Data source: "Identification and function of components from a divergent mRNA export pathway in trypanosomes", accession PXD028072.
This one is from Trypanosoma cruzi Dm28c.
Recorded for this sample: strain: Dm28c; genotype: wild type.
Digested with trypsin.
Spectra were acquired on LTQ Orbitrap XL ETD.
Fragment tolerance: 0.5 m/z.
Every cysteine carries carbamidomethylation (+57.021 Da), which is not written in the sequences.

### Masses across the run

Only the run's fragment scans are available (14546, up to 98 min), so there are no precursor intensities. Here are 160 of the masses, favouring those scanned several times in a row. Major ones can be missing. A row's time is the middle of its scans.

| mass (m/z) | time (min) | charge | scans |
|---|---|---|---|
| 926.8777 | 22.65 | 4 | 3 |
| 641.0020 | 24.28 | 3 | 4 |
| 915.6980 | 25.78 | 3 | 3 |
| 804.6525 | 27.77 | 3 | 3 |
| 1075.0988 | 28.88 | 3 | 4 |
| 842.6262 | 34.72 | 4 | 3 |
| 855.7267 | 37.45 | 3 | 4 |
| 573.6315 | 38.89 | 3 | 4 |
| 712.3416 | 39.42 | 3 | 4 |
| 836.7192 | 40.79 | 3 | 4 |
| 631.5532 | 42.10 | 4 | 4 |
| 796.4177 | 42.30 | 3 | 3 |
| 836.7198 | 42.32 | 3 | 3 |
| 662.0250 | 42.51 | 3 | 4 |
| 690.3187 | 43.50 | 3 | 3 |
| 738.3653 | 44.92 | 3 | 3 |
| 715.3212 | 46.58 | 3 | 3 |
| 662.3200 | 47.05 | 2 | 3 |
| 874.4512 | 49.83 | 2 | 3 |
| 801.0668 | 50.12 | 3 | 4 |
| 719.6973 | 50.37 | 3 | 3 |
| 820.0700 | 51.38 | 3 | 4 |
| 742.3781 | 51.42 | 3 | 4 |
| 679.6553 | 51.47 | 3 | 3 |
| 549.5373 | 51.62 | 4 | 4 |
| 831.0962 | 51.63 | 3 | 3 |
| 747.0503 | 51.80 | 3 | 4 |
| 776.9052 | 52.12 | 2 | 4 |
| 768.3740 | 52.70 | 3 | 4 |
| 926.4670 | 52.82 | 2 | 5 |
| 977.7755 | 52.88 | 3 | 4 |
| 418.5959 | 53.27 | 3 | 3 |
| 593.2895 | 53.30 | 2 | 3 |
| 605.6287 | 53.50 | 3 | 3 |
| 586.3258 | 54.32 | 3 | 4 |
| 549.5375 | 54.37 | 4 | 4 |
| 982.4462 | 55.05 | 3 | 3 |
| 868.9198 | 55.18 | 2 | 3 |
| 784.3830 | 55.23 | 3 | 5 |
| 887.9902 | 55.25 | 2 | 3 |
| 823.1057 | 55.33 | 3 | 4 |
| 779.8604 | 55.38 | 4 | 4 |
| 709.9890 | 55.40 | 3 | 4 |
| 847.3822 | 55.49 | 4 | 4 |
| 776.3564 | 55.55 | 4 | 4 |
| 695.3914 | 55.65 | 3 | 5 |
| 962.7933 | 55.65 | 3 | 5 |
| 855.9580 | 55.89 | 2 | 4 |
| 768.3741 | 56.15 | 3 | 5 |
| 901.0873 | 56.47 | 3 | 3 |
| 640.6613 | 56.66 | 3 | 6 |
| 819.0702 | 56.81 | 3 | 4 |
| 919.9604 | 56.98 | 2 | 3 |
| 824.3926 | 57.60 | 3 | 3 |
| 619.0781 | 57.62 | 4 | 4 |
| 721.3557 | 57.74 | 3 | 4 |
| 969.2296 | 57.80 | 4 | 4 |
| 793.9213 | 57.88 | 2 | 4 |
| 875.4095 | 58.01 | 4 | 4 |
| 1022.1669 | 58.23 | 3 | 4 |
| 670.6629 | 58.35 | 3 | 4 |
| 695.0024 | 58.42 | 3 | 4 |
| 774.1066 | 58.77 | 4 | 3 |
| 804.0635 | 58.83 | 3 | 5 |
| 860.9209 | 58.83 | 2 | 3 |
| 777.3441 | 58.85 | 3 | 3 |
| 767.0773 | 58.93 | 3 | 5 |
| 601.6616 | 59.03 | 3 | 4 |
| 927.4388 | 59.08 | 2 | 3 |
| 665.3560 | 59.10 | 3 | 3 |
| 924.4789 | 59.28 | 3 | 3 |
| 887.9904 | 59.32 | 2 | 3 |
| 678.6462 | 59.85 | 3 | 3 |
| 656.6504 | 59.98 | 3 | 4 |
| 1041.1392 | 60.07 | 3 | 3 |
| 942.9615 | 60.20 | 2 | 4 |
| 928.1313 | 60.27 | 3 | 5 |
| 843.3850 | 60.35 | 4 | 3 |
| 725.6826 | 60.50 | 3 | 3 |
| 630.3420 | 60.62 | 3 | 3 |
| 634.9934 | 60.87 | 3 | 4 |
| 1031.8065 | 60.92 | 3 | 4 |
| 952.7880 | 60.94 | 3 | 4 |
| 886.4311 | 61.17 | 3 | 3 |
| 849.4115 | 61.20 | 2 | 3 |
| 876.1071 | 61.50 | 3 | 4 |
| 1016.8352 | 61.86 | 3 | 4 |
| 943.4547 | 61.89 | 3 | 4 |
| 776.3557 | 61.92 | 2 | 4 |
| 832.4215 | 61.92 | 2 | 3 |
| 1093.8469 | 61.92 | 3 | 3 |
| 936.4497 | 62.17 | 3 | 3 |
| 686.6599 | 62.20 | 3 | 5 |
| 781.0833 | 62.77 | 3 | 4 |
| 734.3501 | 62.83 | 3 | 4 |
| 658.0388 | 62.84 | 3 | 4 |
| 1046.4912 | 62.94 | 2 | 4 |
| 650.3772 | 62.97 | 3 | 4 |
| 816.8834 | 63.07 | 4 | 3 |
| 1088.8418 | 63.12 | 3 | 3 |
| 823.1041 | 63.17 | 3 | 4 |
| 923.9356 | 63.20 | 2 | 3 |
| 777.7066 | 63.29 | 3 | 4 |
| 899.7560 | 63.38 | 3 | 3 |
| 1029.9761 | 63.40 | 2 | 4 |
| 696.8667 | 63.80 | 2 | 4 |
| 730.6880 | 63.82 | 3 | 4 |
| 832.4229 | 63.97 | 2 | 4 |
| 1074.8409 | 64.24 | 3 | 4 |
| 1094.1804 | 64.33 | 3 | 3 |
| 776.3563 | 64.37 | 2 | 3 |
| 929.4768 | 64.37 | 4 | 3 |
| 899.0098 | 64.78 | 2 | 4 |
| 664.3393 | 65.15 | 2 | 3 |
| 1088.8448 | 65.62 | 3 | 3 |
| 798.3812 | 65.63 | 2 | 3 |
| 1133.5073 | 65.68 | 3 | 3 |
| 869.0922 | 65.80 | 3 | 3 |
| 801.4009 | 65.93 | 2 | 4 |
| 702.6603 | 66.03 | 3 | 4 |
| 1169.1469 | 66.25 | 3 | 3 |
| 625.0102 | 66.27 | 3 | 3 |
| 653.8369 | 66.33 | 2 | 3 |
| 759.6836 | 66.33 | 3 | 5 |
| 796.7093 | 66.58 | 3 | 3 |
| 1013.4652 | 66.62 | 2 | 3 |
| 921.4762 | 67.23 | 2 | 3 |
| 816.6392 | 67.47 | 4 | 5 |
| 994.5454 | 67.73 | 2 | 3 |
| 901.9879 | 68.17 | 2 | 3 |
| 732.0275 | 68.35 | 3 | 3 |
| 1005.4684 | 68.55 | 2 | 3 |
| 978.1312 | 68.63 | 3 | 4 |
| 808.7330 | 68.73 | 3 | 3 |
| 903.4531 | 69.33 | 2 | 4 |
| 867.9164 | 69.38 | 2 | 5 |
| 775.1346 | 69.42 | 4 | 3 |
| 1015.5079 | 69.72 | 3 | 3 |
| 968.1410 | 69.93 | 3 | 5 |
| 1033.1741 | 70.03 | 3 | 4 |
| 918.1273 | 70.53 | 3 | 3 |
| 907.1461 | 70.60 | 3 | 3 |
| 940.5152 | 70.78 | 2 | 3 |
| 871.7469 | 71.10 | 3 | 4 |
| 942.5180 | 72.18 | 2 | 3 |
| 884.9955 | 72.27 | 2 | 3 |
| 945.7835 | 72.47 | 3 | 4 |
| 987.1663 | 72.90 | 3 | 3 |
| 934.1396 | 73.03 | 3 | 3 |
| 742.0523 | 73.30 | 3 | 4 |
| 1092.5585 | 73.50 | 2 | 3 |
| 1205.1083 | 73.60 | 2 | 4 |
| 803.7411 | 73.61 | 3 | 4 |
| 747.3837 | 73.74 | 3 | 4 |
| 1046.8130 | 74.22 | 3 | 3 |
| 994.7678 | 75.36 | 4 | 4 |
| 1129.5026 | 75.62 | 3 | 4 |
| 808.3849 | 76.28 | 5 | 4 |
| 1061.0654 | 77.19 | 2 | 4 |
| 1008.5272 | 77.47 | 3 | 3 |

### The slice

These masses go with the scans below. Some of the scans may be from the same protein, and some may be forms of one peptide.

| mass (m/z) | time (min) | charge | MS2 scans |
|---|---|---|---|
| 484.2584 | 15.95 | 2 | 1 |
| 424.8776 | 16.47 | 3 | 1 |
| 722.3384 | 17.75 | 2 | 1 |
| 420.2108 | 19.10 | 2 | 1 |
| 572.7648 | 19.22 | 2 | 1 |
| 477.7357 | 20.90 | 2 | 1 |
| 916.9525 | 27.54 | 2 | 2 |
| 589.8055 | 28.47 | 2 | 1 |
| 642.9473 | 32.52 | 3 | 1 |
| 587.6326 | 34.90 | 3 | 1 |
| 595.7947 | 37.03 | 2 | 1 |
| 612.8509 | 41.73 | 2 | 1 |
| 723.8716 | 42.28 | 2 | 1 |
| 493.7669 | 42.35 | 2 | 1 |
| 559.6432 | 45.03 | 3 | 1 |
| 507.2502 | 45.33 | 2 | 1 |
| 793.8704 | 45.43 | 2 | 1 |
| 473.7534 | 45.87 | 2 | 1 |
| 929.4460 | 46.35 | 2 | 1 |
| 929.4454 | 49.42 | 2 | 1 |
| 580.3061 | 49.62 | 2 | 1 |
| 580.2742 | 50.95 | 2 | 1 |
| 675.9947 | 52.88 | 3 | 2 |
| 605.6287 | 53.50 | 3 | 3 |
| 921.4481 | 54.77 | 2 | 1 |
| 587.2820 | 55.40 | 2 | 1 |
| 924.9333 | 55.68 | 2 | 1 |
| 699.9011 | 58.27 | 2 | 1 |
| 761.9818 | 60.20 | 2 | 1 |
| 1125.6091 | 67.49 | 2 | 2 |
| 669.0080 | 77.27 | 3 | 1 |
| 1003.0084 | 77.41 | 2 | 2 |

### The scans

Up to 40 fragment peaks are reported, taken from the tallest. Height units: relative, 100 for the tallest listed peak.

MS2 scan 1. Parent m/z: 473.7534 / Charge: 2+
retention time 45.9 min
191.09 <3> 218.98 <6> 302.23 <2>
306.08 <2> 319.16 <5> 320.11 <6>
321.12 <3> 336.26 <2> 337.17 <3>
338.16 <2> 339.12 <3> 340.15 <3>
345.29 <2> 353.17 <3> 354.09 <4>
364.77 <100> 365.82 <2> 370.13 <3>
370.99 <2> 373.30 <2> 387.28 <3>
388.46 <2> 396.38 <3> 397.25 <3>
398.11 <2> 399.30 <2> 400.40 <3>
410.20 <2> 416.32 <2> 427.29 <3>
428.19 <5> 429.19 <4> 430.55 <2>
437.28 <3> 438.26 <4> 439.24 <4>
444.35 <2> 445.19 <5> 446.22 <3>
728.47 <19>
Fragment assignments: {"364.77": "y6++", "728.47": "y6", "218.98": "b2", "445.19": "b4", "191.09": "a2", "387.28": "y3", "427.29": "b4-H2O"}
What it could be:
* FAPEDVLR 0.95

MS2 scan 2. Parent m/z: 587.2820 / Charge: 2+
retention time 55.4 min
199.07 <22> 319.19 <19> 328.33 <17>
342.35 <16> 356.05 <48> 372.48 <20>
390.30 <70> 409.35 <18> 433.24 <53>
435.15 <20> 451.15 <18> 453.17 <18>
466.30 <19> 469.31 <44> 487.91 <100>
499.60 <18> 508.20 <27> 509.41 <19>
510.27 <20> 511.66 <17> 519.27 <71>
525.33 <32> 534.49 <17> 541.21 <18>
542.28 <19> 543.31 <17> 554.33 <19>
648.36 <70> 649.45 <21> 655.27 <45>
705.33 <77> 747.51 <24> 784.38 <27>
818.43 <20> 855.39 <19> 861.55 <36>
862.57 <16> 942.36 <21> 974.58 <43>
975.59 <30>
Fragment assignments: {"705.33": "y7", "519.27": "y5", "390.30": "y4", "356.05": "b3", "655.27": "b6", "469.31": "b4", "784.38": "b7", "942.36": "b9", "818.43": "y8", "466.30": "y9++", "319.19": "y3", "855.39": "b8", "328.33": "a3"}
What it could be:
* (pyro)-QMILDAEASGR 0.99

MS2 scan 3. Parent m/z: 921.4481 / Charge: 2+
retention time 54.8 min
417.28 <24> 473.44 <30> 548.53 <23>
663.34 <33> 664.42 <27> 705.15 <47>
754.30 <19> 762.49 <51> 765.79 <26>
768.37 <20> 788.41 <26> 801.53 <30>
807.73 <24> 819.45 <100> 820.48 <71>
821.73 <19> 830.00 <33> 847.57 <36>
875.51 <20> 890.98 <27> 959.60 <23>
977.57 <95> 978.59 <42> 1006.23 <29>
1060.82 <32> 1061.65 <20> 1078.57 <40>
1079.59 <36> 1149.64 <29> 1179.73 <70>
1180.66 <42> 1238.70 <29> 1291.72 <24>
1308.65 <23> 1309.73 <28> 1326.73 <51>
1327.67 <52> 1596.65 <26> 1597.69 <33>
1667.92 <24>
Fragment assignments: {"819.45": "y9", "977.57": "y11", "1179.73": "y13", "1327.67": "y14 iso1", "1326.73": "y14", "762.49": "y8", "1180.66": "y13 iso1", "978.59": "y11 iso1", "1078.57": "y12", "847.57": "b8-H2O", "663.34": "b6", "473.44": "y5", "801.53": "y9-H2O", "1238.70": "b13", "1309.73": "y14-NH3", "417.28": "b4", "1667.92": "b18", "1308.65": "y14-H2O", "959.60": "y11-H2O"}
What it could be:
* VDMAVFTTGTGGTMAGVAR 0.99

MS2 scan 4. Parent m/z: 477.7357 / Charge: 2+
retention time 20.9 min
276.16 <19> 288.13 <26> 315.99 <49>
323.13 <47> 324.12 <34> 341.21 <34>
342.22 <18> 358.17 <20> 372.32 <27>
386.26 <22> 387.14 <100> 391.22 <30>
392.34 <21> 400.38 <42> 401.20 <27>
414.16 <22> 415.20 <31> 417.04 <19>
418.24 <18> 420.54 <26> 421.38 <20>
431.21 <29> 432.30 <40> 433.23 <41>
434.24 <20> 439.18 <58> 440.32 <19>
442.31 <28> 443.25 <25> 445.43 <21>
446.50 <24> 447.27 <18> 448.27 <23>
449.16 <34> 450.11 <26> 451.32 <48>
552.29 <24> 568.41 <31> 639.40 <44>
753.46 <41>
Fragment assignments: {"439.18": "y3", "315.99": "b3", "639.40": "y5", "753.46": "y6", "288.13": "a3", "552.29": "y4", "276.16": "y2", "440.32": "y3 iso1"}
What it could be:
* NSNSLYTR 0.99

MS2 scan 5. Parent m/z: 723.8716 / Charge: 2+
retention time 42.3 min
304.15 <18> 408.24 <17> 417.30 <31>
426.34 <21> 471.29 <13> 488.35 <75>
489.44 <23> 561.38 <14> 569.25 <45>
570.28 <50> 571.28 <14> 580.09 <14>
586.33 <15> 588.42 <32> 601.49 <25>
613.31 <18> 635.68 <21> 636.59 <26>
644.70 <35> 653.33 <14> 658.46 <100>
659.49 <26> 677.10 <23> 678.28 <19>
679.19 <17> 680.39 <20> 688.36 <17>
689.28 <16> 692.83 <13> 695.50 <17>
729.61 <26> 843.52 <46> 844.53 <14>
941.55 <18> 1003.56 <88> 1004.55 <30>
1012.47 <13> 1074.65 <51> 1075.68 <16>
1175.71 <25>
Fragment assignments: {"658.46": "y6", "1003.56": "y9", "488.35": "y4", "1074.65": "y10", "843.52": "y8", "588.42": "y11++", "417.30": "y3", "1004.55": "y9 iso1", "729.61": "y7", "659.49": "y6 iso1", "601.49": "y5", "1175.71": "y11", "489.44": "y4 iso1", "426.34": "b5-H2O", "304.15": "y2", "941.55": "b10-H2O", "695.50": "y13++", "1075.68": "y10 iso1", "586.33": "b6-H2O", "844.53": "y8 iso1", "1012.47": "b11-H2O", "471.29": "y4-NH3"}
What it could be:
* GTLTACNAGLALER 0.99

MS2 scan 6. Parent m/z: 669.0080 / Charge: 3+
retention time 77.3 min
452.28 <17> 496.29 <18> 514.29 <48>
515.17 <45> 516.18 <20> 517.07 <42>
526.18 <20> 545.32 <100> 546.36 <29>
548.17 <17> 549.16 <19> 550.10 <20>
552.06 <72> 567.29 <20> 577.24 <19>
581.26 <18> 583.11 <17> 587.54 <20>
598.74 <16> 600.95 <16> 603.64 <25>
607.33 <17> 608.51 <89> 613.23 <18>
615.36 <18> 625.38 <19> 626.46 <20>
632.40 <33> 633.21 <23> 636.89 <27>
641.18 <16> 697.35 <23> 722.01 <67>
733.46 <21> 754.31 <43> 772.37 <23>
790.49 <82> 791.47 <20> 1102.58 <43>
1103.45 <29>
Fragment assignments: {"545.32": "y4", "608.51": "b11++", "790.49": "y7", "552.06": "b10++", "722.01": "b14-H2O++", "1102.58": "b10", "546.36": "y4 iso1", "1103.45": "b10 iso1", "636.89": "b12++", "733.46": "y6", "791.47": "y7 iso1", "452.28": "y8++"}
What it could be:
* TCILDTVLDAIGSTPCIR 0.90

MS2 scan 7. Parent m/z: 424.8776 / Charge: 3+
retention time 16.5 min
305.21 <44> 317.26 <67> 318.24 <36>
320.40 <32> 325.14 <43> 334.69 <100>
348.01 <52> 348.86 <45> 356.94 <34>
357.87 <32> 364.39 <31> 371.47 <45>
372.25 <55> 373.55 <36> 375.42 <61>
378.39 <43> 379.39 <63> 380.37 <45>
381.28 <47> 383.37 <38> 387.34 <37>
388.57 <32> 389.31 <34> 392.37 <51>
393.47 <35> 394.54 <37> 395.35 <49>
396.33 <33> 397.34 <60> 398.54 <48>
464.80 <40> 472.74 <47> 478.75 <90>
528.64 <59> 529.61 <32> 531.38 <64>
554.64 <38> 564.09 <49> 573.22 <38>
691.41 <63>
Fragment assignments: {"478.75": "b8++", "317.26": "y3", "531.38": "y5", "691.41": "y6", "528.64": "b9++", "564.09": "b10++"}
What it could be:
* KHGVCCDVVAK 0.98

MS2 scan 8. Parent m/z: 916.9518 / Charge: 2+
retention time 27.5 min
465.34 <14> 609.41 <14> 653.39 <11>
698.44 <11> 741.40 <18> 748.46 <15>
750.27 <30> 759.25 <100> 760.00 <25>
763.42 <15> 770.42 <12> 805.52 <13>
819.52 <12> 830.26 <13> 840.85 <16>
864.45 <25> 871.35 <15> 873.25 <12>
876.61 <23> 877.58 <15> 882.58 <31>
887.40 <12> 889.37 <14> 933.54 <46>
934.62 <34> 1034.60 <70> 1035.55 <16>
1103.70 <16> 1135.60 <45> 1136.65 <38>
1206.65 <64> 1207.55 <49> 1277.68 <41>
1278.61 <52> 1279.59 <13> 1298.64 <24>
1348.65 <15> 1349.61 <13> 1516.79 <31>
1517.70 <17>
Fragment assignments: {"759.25": "y17++", "1034.60": "y11", "1206.65": "y13", "1207.55": "y13 iso1", "933.54": "y10", "1135.60": "y12", "1277.68": "y14", "1136.65": "y12 iso1", "934.62": "y10 iso1", "1516.79": "y17", "882.58": "b10-H2O", "1298.64": "b15", "876.61": "y9", "1517.70": "y17 iso1", "1035.55": "y11 iso1", "748.46": "y7", "877.58": "y9 iso1", "1348.65": "y15", "609.41": "b7-H2O", "1349.61": "y15 iso1", "819.52": "y8", "698.44": "b8"}
What it could be:
* TSQPAAAATTGGANVTGETK 0.99

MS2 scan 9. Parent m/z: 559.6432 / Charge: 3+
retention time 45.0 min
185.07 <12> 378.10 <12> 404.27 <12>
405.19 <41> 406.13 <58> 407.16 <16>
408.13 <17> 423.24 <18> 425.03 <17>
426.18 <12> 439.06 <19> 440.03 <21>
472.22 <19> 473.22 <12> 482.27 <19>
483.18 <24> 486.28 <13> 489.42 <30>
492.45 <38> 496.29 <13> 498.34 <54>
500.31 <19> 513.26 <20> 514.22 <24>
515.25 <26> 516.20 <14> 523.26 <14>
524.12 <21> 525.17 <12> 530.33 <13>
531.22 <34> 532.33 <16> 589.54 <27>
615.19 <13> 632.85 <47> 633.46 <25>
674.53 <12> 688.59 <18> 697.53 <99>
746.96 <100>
Fragment assignments: {"746.96": "y13++", "697.53": "y12++", "498.34": "b10++", "632.85": "y11++", "489.42": "y8++", "589.54": "y10++", "500.31": "b5", "482.27": "b5-H2O", "185.07": "b2"}
What it could be:
* ALVESTVPVVLHPCR 0.90

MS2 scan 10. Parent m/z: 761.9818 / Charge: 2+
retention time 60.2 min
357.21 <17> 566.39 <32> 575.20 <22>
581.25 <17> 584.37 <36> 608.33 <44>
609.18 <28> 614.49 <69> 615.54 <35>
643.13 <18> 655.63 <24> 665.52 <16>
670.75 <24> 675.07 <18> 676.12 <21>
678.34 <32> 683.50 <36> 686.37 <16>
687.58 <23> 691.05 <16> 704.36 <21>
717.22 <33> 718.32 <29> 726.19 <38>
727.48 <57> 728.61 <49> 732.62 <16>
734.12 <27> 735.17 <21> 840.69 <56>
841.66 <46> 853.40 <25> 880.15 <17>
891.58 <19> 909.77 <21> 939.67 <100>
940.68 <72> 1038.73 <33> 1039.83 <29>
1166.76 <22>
Fragment assignments: {"939.67": "y9", "940.68": "y9 iso1", "614.49": "y6", "727.48": "y7", "840.69": "y8", "584.37": "b6", "683.50": "b7", "615.54": "y6 iso1", "1038.73": "y10", "566.39": "b6-H2O", "1166.76": "y11", "909.77": "b9", "891.58": "b9-H2O", "357.21": "b4", "665.52": "b7-H2O"}
What it could be:
* VASVQVVIIPVGITK 0.90

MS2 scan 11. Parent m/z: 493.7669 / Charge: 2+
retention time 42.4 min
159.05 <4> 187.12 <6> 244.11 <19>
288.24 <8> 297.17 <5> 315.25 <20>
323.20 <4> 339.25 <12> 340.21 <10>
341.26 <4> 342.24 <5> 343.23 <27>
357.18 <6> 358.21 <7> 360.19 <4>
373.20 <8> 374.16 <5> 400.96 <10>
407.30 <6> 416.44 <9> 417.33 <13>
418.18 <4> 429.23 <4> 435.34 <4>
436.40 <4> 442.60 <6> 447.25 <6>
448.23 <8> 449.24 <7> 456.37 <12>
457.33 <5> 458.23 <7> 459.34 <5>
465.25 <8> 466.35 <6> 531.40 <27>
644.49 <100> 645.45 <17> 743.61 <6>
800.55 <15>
Fragment assignments: {"644.49": "y5", "531.40": "y4", "343.23": "b4", "315.25": "a4", "244.11": "b3", "645.45": "y5 iso1", "800.55": "y7", "417.33": "y3", "456.37": "b5", "400.96": "y7++", "288.24": "y2", "187.12": "b2", "743.61": "y6", "436.40": "y8++", "418.18": "y3 iso1"}
What it could be:
* DAGVLNEIR 0.99

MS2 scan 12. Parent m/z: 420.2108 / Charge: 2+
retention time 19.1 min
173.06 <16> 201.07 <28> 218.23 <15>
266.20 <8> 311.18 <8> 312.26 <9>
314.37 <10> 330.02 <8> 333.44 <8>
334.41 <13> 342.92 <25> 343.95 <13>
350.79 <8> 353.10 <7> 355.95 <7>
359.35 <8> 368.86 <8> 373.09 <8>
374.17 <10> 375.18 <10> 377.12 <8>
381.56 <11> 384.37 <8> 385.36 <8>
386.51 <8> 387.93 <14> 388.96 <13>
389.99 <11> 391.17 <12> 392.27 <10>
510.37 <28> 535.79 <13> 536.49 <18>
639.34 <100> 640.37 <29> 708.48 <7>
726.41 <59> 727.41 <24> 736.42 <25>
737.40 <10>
Fragment assignments: {"639.34": "y5", "726.41": "y6", "640.37": "y5 iso1", "510.37": "y4", "727.41": "y6 iso1", "218.23": "y2", "312.26": "b3-H2O", "311.18": "y5-H2O++", "708.48": "y6-H2O"}
What it could be:
* LSEYEAK 0.90

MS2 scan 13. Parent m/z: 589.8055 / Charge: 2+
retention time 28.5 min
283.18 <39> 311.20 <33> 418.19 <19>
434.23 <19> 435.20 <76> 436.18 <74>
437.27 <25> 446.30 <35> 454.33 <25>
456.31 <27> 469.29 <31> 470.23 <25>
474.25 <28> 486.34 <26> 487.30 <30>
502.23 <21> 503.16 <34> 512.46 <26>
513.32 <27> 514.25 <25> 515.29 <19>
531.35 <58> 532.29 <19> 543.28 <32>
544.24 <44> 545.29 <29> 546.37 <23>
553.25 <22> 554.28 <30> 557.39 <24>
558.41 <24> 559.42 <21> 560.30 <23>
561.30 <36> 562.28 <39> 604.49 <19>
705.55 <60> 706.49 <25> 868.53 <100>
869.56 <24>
Fragment assignments: {"868.53": "y8", "705.55": "y7", "283.18": "a4", "446.30": "y4", "311.20": "b4", "474.25": "b5", "456.31": "b5-H2O", "706.49": "y7 iso1", "869.56": "y8 iso1", "557.39": "b6-H2O", "604.49": "y6"}
What it could be:
* PGGVYTSAEVAK 0.90

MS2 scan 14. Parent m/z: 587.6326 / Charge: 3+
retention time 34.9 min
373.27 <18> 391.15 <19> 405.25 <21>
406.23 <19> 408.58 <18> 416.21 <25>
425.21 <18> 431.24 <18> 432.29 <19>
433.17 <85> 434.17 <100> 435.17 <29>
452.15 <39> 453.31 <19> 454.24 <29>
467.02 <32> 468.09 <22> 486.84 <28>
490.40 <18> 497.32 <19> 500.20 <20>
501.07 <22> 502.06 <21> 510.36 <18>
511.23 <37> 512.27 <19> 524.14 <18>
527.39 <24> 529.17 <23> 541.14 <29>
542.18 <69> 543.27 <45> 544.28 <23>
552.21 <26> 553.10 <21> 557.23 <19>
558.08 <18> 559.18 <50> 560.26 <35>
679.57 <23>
Fragment assignments: {"416.21": "y3", "679.57": "y12++"}
What it could be:
* (pyro)-QYEANKVEAAEELRK 0.90

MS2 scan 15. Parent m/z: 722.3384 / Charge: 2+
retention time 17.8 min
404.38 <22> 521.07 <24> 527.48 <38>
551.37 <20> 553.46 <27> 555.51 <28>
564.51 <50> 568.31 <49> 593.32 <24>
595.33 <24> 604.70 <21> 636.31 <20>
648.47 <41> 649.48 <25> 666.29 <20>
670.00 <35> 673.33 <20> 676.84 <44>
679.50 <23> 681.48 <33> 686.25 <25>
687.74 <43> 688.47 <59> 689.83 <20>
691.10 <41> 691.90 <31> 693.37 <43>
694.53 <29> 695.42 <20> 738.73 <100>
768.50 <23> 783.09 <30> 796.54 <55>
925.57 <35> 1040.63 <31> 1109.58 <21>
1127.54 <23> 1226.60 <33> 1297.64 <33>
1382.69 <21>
Fragment assignments: {"796.54": "b7", "564.51": "b10++", "648.47": "y6", "925.57": "b8", "1297.64": "b12", "1226.60": "b11", "681.48": "b6", "1040.63": "b9", "521.07": "b9++", "1127.54": "b10", "768.50": "a7", "404.38": "y4", "1109.58": "b10-H2O"}
What it could be:
* RPNPSEDEDSVAK 0.99

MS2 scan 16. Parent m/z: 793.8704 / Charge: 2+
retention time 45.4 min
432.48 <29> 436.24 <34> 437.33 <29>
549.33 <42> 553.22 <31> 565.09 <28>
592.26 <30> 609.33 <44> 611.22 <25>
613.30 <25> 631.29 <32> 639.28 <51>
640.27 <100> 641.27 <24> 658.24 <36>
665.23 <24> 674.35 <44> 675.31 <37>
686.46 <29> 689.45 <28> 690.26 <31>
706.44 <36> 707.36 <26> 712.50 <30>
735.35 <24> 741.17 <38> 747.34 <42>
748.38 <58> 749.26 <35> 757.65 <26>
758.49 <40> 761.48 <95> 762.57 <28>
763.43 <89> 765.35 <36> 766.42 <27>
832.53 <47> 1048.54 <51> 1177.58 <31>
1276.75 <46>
Fragment assignments: {"761.48": "y6", "1048.54": "y9", "832.53": "y7", "1276.75": "y11", "674.35": "y5", "1177.58": "y10", "712.50": "y12++", "762.57": "y6 iso1"}
What it could be:
* YFVEDTASELQER 0.99

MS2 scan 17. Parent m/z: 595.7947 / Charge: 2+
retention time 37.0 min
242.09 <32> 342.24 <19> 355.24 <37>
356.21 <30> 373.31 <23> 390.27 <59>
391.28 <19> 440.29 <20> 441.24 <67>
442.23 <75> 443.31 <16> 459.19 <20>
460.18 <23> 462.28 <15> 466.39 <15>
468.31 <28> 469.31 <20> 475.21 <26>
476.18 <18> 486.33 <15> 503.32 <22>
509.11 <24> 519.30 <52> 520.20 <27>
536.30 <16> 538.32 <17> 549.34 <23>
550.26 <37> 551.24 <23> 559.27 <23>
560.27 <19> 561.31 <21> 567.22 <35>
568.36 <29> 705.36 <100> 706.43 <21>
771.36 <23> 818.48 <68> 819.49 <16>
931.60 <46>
Relative to scan 2, this peptide measures about 17.03 Da heavier. The peaks in common include scan 2's y4, y5, y7, y8 and y9++. Moved by the same mass: scan 2's b3 to 373.31, b4 to 486.33.
Fragment assignments: {"705.36": "y7", "818.48": "y8", "390.27": "y4", "519.30": "y5", "931.60": "y9", "355.24": "b3-H2O", "242.09": "b2-H2O", "468.31": "b4-H2O", "373.31": "b3", "706.43": "y7 iso1", "391.28": "y4 iso1", "819.49": "y8 iso1", "466.39": "y9++", "486.33": "b4"}
What it could be:
* QMILDAEASGR 0.99

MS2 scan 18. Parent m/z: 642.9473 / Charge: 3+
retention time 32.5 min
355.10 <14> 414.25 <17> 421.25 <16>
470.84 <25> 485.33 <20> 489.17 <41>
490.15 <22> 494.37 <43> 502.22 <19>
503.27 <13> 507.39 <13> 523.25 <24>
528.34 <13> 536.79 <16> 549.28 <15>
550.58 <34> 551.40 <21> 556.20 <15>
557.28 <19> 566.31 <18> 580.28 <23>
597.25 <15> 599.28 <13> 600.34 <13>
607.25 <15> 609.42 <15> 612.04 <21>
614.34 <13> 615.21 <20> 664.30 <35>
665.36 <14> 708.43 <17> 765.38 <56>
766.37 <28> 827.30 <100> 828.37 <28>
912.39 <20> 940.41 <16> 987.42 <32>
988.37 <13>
Fragment assignments: {"827.30": "y7", "494.37": "b9++", "664.30": "y6", "550.58": "b10++", "987.42": "b9", "828.37": "y7 iso1", "470.84": "y8++", "485.33": "b9-H2O++", "414.25": "y7++", "421.25": "y4", "940.41": "y8", "549.28": "y5", "665.36": "y6 iso1", "599.28": "y10++", "988.37": "b9 iso1"}
What it could be:
* AHYEGTAQEIYDQCGGK 0.90

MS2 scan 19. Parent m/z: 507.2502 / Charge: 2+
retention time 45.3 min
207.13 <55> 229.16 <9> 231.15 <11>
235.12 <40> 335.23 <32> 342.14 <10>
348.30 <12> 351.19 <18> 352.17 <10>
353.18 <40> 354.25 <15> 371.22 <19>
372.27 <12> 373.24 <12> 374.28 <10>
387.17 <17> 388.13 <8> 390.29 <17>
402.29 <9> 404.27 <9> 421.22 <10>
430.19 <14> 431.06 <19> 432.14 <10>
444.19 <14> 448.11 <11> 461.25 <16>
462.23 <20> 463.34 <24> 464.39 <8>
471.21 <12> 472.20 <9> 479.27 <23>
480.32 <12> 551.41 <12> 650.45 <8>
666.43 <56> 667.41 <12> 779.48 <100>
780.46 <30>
Fragment assignments: {"779.48": "y6", "666.43": "y5", "207.13": "a2", "235.12": "b2", "780.46": "y6 iso1", "463.34": "b4", "390.29": "y6++", "551.41": "y4", "667.41": "y5 iso1", "348.30": "b3", "404.27": "y3", "464.39": "b4 iso1"}
What it could be:
* SFIDFQEK 0.98

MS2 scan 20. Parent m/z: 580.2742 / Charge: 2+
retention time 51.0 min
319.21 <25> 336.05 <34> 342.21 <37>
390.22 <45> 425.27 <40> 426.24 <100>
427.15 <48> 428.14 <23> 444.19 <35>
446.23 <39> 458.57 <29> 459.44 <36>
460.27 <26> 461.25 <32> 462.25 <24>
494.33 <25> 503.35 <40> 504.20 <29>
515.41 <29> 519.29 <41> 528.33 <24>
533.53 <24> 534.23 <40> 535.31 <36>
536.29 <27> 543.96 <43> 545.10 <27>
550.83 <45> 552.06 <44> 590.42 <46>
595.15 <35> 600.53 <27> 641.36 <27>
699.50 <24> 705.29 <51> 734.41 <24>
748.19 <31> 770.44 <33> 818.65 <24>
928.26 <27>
Fragment assignments: {"705.29": "y7", "590.42": "y6", "390.22": "y4", "519.29": "y5", "342.21": "b3", "459.44": "y9++", "770.44": "b7", "641.36": "b6", "319.21": "y3"}
What it could be:
* (pyro)-QMVLDAEASGR 0.99

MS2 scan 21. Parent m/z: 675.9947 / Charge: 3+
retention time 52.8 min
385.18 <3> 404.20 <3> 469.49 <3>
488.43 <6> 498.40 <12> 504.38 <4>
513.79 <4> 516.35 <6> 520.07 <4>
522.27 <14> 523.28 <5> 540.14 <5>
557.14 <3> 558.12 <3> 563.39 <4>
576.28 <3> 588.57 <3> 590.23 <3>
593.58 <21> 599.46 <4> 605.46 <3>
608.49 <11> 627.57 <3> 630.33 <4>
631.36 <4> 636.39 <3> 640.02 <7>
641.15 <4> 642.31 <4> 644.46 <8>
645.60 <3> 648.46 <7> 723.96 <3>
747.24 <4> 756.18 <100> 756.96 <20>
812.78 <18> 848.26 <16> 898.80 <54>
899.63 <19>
Fragment assignments: {"756.18": "y13++", "898.80": "y16++", "812.78": "y14++", "848.26": "y15++", "498.40": "b5-H2O or y13-H2O+++", "516.35": "b5", "563.39": "y5", "385.18": "b4-H2O"}
What it could be:
* TETALPWDHPDSLIGM(ox)AR 0.90

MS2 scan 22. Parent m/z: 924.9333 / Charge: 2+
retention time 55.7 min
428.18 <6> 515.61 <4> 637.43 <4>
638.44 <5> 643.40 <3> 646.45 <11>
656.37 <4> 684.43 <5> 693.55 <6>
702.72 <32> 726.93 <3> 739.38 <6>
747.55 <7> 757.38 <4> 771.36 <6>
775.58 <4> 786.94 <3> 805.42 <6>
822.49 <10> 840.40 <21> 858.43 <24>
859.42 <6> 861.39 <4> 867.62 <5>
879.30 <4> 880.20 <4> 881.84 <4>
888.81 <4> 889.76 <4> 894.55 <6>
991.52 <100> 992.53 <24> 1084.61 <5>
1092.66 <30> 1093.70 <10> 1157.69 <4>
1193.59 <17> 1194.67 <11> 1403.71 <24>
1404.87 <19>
Fragment assignments: {"991.52": "y9", "702.72": "y13++", "1092.66": "y10", "1403.71": "y13", "992.53": "y9 iso1", "858.43": "b9", "840.40": "b9-H2O", "1404.87": "y13 iso1", "1193.59": "y11", "646.45": "y6", "1194.67": "y11 iso1", "1093.70": "y10 iso1", "747.55": "y7", "428.18": "b5-H2O", "739.38": "b8-H2O", "859.42": "b9 iso1", "894.55": "y8", "1084.61": "b11-H2O", "867.62": "y17++", "638.44": "b7-H2O", "656.37": "b7", "757.38": "b8"}
What it could be:
* DGGSEPLTTPFTGGDLER 0.90

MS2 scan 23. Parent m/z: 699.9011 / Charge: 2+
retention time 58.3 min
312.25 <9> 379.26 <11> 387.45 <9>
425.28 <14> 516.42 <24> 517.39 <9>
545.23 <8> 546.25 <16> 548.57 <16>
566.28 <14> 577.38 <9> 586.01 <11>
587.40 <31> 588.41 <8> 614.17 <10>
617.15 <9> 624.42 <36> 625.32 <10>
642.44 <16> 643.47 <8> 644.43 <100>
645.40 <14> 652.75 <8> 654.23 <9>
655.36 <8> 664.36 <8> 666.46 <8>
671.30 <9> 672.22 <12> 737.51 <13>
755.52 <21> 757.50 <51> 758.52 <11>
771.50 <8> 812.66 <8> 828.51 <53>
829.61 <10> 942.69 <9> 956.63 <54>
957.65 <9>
Fragment assignments: {"644.43": "y6", "956.63": "y9", "828.51": "y8", "757.50": "y7", "624.42": "b6-H2O", "587.40": "y5", "516.42": "y4", "755.52": "b7", "642.44": "b6", "645.40": "y6 iso1", "425.28": "b4-H2O", "737.51": "b7-H2O", "379.26": "y7++", "758.52": "y7 iso1", "586.01": "y11++", "829.61": "y8 iso1", "625.32": "b6-H2O iso1", "312.25": "b3-H2O", "517.39": "y4 iso1", "957.65": "y9 iso1", "387.45": "y3", "812.66": "b8", "643.47": "b6 iso1", "588.41": "y5 iso1"}
What it could be:
* EVTLQALGAEVIR 0.99

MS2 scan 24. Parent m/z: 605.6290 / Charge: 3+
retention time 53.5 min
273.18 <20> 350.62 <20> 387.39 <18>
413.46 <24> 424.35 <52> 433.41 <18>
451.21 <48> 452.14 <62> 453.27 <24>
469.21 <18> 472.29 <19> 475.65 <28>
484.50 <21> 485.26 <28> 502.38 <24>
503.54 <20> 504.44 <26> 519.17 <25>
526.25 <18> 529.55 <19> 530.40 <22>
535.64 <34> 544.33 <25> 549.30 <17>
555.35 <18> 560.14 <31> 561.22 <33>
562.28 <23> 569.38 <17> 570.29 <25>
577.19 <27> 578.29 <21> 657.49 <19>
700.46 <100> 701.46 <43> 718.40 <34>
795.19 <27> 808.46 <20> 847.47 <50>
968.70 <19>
Fragment assignments: no assignments
What it could be: unassigned

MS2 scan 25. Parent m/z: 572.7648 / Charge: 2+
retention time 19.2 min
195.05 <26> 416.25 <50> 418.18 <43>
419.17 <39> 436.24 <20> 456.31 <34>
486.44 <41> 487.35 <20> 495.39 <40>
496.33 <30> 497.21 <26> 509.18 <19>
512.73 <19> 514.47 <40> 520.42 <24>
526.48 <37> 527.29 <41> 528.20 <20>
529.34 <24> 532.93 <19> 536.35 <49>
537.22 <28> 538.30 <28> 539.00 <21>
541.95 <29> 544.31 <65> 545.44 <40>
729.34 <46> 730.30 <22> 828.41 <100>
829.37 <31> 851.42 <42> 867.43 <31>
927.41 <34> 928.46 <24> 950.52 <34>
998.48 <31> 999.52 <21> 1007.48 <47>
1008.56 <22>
Fragment assignments: {"828.41": "b7", "416.25": "y4", "1007.48": "y9", "729.34": "b6", "851.42": "y7", "927.41": "b8", "950.52": "y8", "829.37": "b7 iso1", "998.48": "b9", "195.05": "b2", "928.46": "b8 iso1", "730.30": "b6 iso1", "1008.56": "y9 iso1", "999.52": "b9 iso1", "436.24": "b4-H2O"}
What it could be:
* HGVCCDVVAK 0.99

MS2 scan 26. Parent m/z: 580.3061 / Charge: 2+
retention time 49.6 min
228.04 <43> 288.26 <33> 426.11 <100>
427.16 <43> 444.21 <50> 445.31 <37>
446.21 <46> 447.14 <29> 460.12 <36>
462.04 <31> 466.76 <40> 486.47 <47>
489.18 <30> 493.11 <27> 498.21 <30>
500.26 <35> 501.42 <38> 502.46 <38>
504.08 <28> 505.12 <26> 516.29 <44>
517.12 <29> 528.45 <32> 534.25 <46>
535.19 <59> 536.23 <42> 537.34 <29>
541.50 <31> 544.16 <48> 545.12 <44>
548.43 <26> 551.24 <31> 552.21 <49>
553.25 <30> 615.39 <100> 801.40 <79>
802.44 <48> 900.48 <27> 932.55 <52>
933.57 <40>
Fragment assignments: {"615.39": "y5", "801.40": "y6", "932.55": "y7", "802.44": "y6 iso1", "228.04": "b2", "466.76": "y7++", "501.42": "y4", "288.26": "y2"}
What it could be:
* LNMWNNVIR 0.99

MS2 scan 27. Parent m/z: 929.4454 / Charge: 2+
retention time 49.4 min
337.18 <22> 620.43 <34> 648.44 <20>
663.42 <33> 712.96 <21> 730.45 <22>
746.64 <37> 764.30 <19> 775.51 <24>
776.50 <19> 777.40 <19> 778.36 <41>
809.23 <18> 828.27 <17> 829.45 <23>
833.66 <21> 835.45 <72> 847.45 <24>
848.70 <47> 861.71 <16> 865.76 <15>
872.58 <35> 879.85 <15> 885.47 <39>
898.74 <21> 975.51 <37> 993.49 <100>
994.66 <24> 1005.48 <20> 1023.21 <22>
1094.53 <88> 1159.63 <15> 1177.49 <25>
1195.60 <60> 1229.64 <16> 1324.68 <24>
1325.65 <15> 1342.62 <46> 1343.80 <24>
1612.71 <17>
Against scan 3, the neutral mass is about 15.99 Da heavier. The peaks in common include that scan's b6. Shifted by that mass: scan 3's y8 to 778.36, y9 to 835.45, y11 to 993.49, y12 to 1094.53, y13 to 1195.60.
Fragment assignments: {"993.49": "y11", "1094.53": "y12", "835.45": "y9", "1195.60": "y13", "1342.62": "y14", "778.36": "y8", "620.43": "y6", "663.42": "b6", "1177.49": "y13-H2O", "1324.68": "y14-H2O", "847.45": "b8-H2O", "994.66": "y11 iso1", "1343.80": "y14 iso1", "1005.48": "b10-H2O", "764.30": "b7", "1612.71": "b17", "879.85": "y18++"}
What it could be:
* VDMAVFTTGTGGTM(ox)AGVAR 0.99

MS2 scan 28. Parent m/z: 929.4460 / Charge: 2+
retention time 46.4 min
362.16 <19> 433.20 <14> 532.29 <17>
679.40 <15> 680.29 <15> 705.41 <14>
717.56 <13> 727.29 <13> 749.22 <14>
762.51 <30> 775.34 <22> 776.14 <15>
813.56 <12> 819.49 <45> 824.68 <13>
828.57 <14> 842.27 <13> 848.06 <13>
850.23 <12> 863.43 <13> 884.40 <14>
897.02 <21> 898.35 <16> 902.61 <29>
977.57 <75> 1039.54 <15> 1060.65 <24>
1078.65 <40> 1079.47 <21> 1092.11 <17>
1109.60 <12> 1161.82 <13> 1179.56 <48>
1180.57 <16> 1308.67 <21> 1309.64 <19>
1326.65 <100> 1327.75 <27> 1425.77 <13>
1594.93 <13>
Against scan 3, this peptide measures about 16.00 Da heavier. The peaks in common include scan 3's y8, y9, y11, y12, y13 and y14. Moved by the same mass: that scan's b4 to 433.20, b6 to 679.40.
Fragment assignments: {"1326.65": "y14", "977.57": "y11", "1179.56": "y13", "819.49": "y9", "1078.65": "y12", "762.51": "y8", "902.61": "y10-H2O", "1327.75": "y14 iso1", "1060.65": "y12-H2O", "1308.67": "y14-H2O", "1079.47": "y12 iso1", "362.16": "b3", "532.29": "b5", "1180.57": "y13 iso1", "679.40": "b6", "1039.54": "b10", "705.41": "y7", "749.22": "y16++", "433.20": "b4", "863.43": "b8-H2O", "1425.77": "y15", "813.56": "y17-H2O++"}
What it could be:
* VDM(ox)AVFTTGTGGTMAGVAR 0.99

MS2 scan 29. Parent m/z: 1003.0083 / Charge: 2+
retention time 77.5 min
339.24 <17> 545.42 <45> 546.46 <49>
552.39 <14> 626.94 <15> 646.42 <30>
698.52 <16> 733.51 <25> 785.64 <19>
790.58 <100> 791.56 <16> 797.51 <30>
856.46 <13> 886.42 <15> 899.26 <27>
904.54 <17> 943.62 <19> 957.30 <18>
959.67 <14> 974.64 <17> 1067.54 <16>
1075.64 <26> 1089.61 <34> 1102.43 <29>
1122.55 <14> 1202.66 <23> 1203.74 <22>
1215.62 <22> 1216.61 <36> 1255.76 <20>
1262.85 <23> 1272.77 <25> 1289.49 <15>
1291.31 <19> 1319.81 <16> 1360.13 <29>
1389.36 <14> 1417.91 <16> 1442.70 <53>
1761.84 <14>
The same neutral mass as scan 6, at another charge and at about the same time. The peaks in common include scan 6's y4, y6 and y7.
Fragment assignments: {"790.58": "y7", "545.42": "y4", "1089.61": "y10", "646.42": "y5", "1272.77": "b12", "733.51": "y6", "1202.66": "y11", "1215.62": "b11", "1203.74": "y11 iso1", "943.62": "y17-H2O++", "785.64": "b7-H2O", "974.64": "y9", "791.56": "y7 iso1"}
What it could be:
* TCILDTVLDAIGSTPCIR 0.90

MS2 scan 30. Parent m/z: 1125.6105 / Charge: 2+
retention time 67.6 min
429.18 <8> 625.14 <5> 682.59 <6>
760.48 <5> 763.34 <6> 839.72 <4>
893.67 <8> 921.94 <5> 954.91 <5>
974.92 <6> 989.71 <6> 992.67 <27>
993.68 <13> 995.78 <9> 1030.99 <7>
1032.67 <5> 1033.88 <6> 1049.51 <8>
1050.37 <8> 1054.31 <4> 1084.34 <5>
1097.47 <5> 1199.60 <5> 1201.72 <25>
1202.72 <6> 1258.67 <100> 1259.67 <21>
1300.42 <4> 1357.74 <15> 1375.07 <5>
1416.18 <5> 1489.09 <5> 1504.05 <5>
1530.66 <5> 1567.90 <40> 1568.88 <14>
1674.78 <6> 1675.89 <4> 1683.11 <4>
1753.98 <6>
Fragment assignments: {"1258.67": "y13", "1567.90": "y16", "992.67": "b10", "1201.72": "y12", "1259.67": "y13 iso1", "1357.74": "y14", "1568.88": "y16 iso1", "993.68": "b10 iso1", "1049.51": "b11", "893.67": "b9", "429.18": "y4", "989.71": "y10", "1674.78": "b18", "763.34": "b8-NH3", "1202.72": "y12 iso1", "1032.67": "b11-NH3", "760.48": "y7", "1675.89": "b18 iso1"}
What it could be:
* LIGDVANPLVGPDGATAIFGPQK 0.90

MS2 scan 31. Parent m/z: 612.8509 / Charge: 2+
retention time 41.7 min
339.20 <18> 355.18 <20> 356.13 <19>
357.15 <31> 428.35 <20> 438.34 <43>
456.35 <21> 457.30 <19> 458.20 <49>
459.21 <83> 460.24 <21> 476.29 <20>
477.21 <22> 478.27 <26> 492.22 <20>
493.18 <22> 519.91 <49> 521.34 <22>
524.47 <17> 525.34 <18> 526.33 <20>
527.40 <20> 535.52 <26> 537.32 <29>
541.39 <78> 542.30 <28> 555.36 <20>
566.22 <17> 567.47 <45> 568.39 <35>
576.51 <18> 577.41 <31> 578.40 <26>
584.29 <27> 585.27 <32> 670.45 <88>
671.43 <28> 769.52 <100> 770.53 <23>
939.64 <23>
Fragment assignments: {"769.52": "y7", "670.45": "y6", "541.39": "y5", "519.91": "y10++", "438.34": "b5-H2O", "537.32": "b6-H2O", "671.43": "y6 iso1", "542.30": "y5 iso1", "770.53": "y7 iso1", "939.64": "y9", "456.35": "b5", "428.35": "a5", "555.36": "b6"}
What it could be:
* VSVGLVEPTAPR 0.90

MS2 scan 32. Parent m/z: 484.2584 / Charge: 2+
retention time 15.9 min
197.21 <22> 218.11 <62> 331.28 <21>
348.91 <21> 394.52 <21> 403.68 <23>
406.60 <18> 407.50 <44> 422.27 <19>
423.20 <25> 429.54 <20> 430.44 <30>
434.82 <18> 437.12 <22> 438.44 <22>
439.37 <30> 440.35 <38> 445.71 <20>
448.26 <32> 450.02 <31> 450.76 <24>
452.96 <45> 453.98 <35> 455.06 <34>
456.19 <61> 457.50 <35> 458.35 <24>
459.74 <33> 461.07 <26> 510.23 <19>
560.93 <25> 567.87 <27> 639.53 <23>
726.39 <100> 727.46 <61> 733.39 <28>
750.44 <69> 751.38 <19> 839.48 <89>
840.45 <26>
Against scan 12, the neutral mass is about 128.10 Da heavier. The peaks in common include that scan's y2, y4 and y6.
Fragment assignments: {"726.39": "y6", "839.48": "y7", "750.44": "b6", "218.11": "y2", "727.46": "y6 iso1", "440.35": "b4-H2O", "733.39": "b6-NH3", "840.45": "y7 iso1", "458.35": "b4", "751.38": "b6 iso1", "510.23": "y4"}
What it could be:
* KLSEYEAK 0.99

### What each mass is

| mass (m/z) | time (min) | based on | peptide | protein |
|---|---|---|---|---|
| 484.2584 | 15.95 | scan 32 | KLSEYEAK | cystathionine beta-synthase (A0A2V2VBP4) |
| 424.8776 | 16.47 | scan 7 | KHGVCCDVVAK | cystathionine beta-synthase (A0A2V2VBP4) |
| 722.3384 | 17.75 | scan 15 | RPNPSEDEDSVAK | 40S ribosomal protein S7 (A0A7J6Y0R0) |
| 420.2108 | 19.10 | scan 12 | LSEYEAK | cystathionine beta-synthase (A0A2V2VBP4) |
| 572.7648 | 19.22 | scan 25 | HGVCCDVVAK | cystathionine beta-synthase (A0A2V2VBP4) |
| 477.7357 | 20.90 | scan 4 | NSNSLYTR | Putative cytochrome b-domain protein (A0A2V2VBH8) |
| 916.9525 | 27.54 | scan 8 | TSQPAAAATTGGANVTGETK | proline--tRNA ligase (V5AZ66) |
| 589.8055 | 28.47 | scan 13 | PGGVYTSAEVAK | Putative cytochrome b-domain protein (A0A2V2VBH8) |
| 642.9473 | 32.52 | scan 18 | AHYEGTAQEIYDQCGGK | cystathionine beta-synthase (A0A2V2VBP4) |
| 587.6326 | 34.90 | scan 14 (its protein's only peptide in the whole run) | (pyro)-QYEANKVEAAEELRK | Uncharacterized protein (V5BEV5) (rests on one peptide) |
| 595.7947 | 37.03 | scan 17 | QMILDAEASGR | cystathionine beta-synthase (A0A2V2VBP4) |
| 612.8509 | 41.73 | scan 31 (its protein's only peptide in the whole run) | VSVGLVEPTAPR | Transmembrane protein (V5BQW5) (rests on one peptide) |
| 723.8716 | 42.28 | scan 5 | GTLTACNAGLALER | Glycerate kinase (V5AXK4) |
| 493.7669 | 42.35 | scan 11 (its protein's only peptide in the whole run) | DAGVLNEIR | Putative retrotransposon hot spot (RHS) protein (A0A2V2XHI4) (rests on one peptide) |
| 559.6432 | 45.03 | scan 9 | ALVESTVPVVLHPCR | proline--tRNA ligase (V5AZ66) |
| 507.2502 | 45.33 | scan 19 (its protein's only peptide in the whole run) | SFIDFQEK | phenylalanine--tRNA ligase (V5DHA5) (rests on one peptide) |
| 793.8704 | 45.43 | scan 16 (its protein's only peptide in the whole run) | YFVEDTASELQER | AAA+ ATPase domain-containing protein (V5B216) (rests on one peptide) |
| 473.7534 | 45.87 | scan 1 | FAPEDVLR | proline--tRNA ligase (V5AZ66) |
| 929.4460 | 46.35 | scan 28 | VDM(ox)AVFTTGTGGTMAGVAR | cystathionine beta-synthase (A0A2V2VBP4) |
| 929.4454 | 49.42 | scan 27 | VDMAVFTTGTGGTM(ox)AGVAR | cystathionine beta-synthase (A0A2V2VBP4) |
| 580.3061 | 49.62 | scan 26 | LNMWNNVIR | proline--tRNA ligase (V5AZ66) |
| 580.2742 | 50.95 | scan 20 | (pyro)-QMVLDAEASGR | a variant or close relative of cystathionine beta-synthase (A0A2V2VBP4) |
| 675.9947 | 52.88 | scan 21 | TETALPWDHPDSLIGM(ox)AR | cystathionine beta-synthase (A0A2V2VBP4) |
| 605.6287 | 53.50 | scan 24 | unknown | - |
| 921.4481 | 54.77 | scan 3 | VDMAVFTTGTGGTMAGVAR | cystathionine beta-synthase (A0A2V2VBP4) |
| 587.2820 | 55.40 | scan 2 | (pyro)-QMILDAEASGR | cystathionine beta-synthase (A0A2V2VBP4) |
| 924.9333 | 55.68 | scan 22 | DGGSEPLTTPFTGGDLER | Glycerate kinase (V5AXK4) |
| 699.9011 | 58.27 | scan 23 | EVTLQALGAEVIR | cystathionine beta-synthase (A0A2V2VBP4) |
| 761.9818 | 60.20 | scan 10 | VASVQVVIIPVGITK | proline--tRNA ligase (V5AZ66) |
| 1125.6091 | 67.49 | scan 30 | LIGDVANPLVGPDGATAIFGPQK | Glycerate kinase (V5AXK4) |
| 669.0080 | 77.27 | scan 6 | TCILDTVLDAIGSTPCIR | cystathionine beta-synthase (A0A2V2VBP4) |
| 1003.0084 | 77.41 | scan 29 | TCILDTVLDAIGSTPCIR | cystathionine beta-synthase (A0A2V2VBP4) |

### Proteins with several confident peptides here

- Scans 1, 8, 9, 10 and 26: 5 peptides of proline--tRNA ligase (TCDM_05295, V5AZ66). These scans cover residues 173-180, 210-224, 281-300, 431-439 and 587-601 of its 810 residues.
- Scans 2, 3, 6, 7, 12, 17, 18, 20, 21, 23, 25, 27, 28, 29 and 32: 11 peptides of cystathionine beta-synthase (C4B63_30g162, A0A2V2VBP4) or of its close relatives.
- Scans 4 and 13: 2 peptides of Putative cytochrome b-domain protein (C4B63_34g372, A0A2V2VBH8). These scans cover residues 2-13 and 182-189 of its 223 residues.
- Scans 5, 22 and 30: 3 peptides of Glycerate kinase (TCDM_06036, V5AXK4). These scans cover residues 22-35, 217-234 and 266-288 of its 525 residues.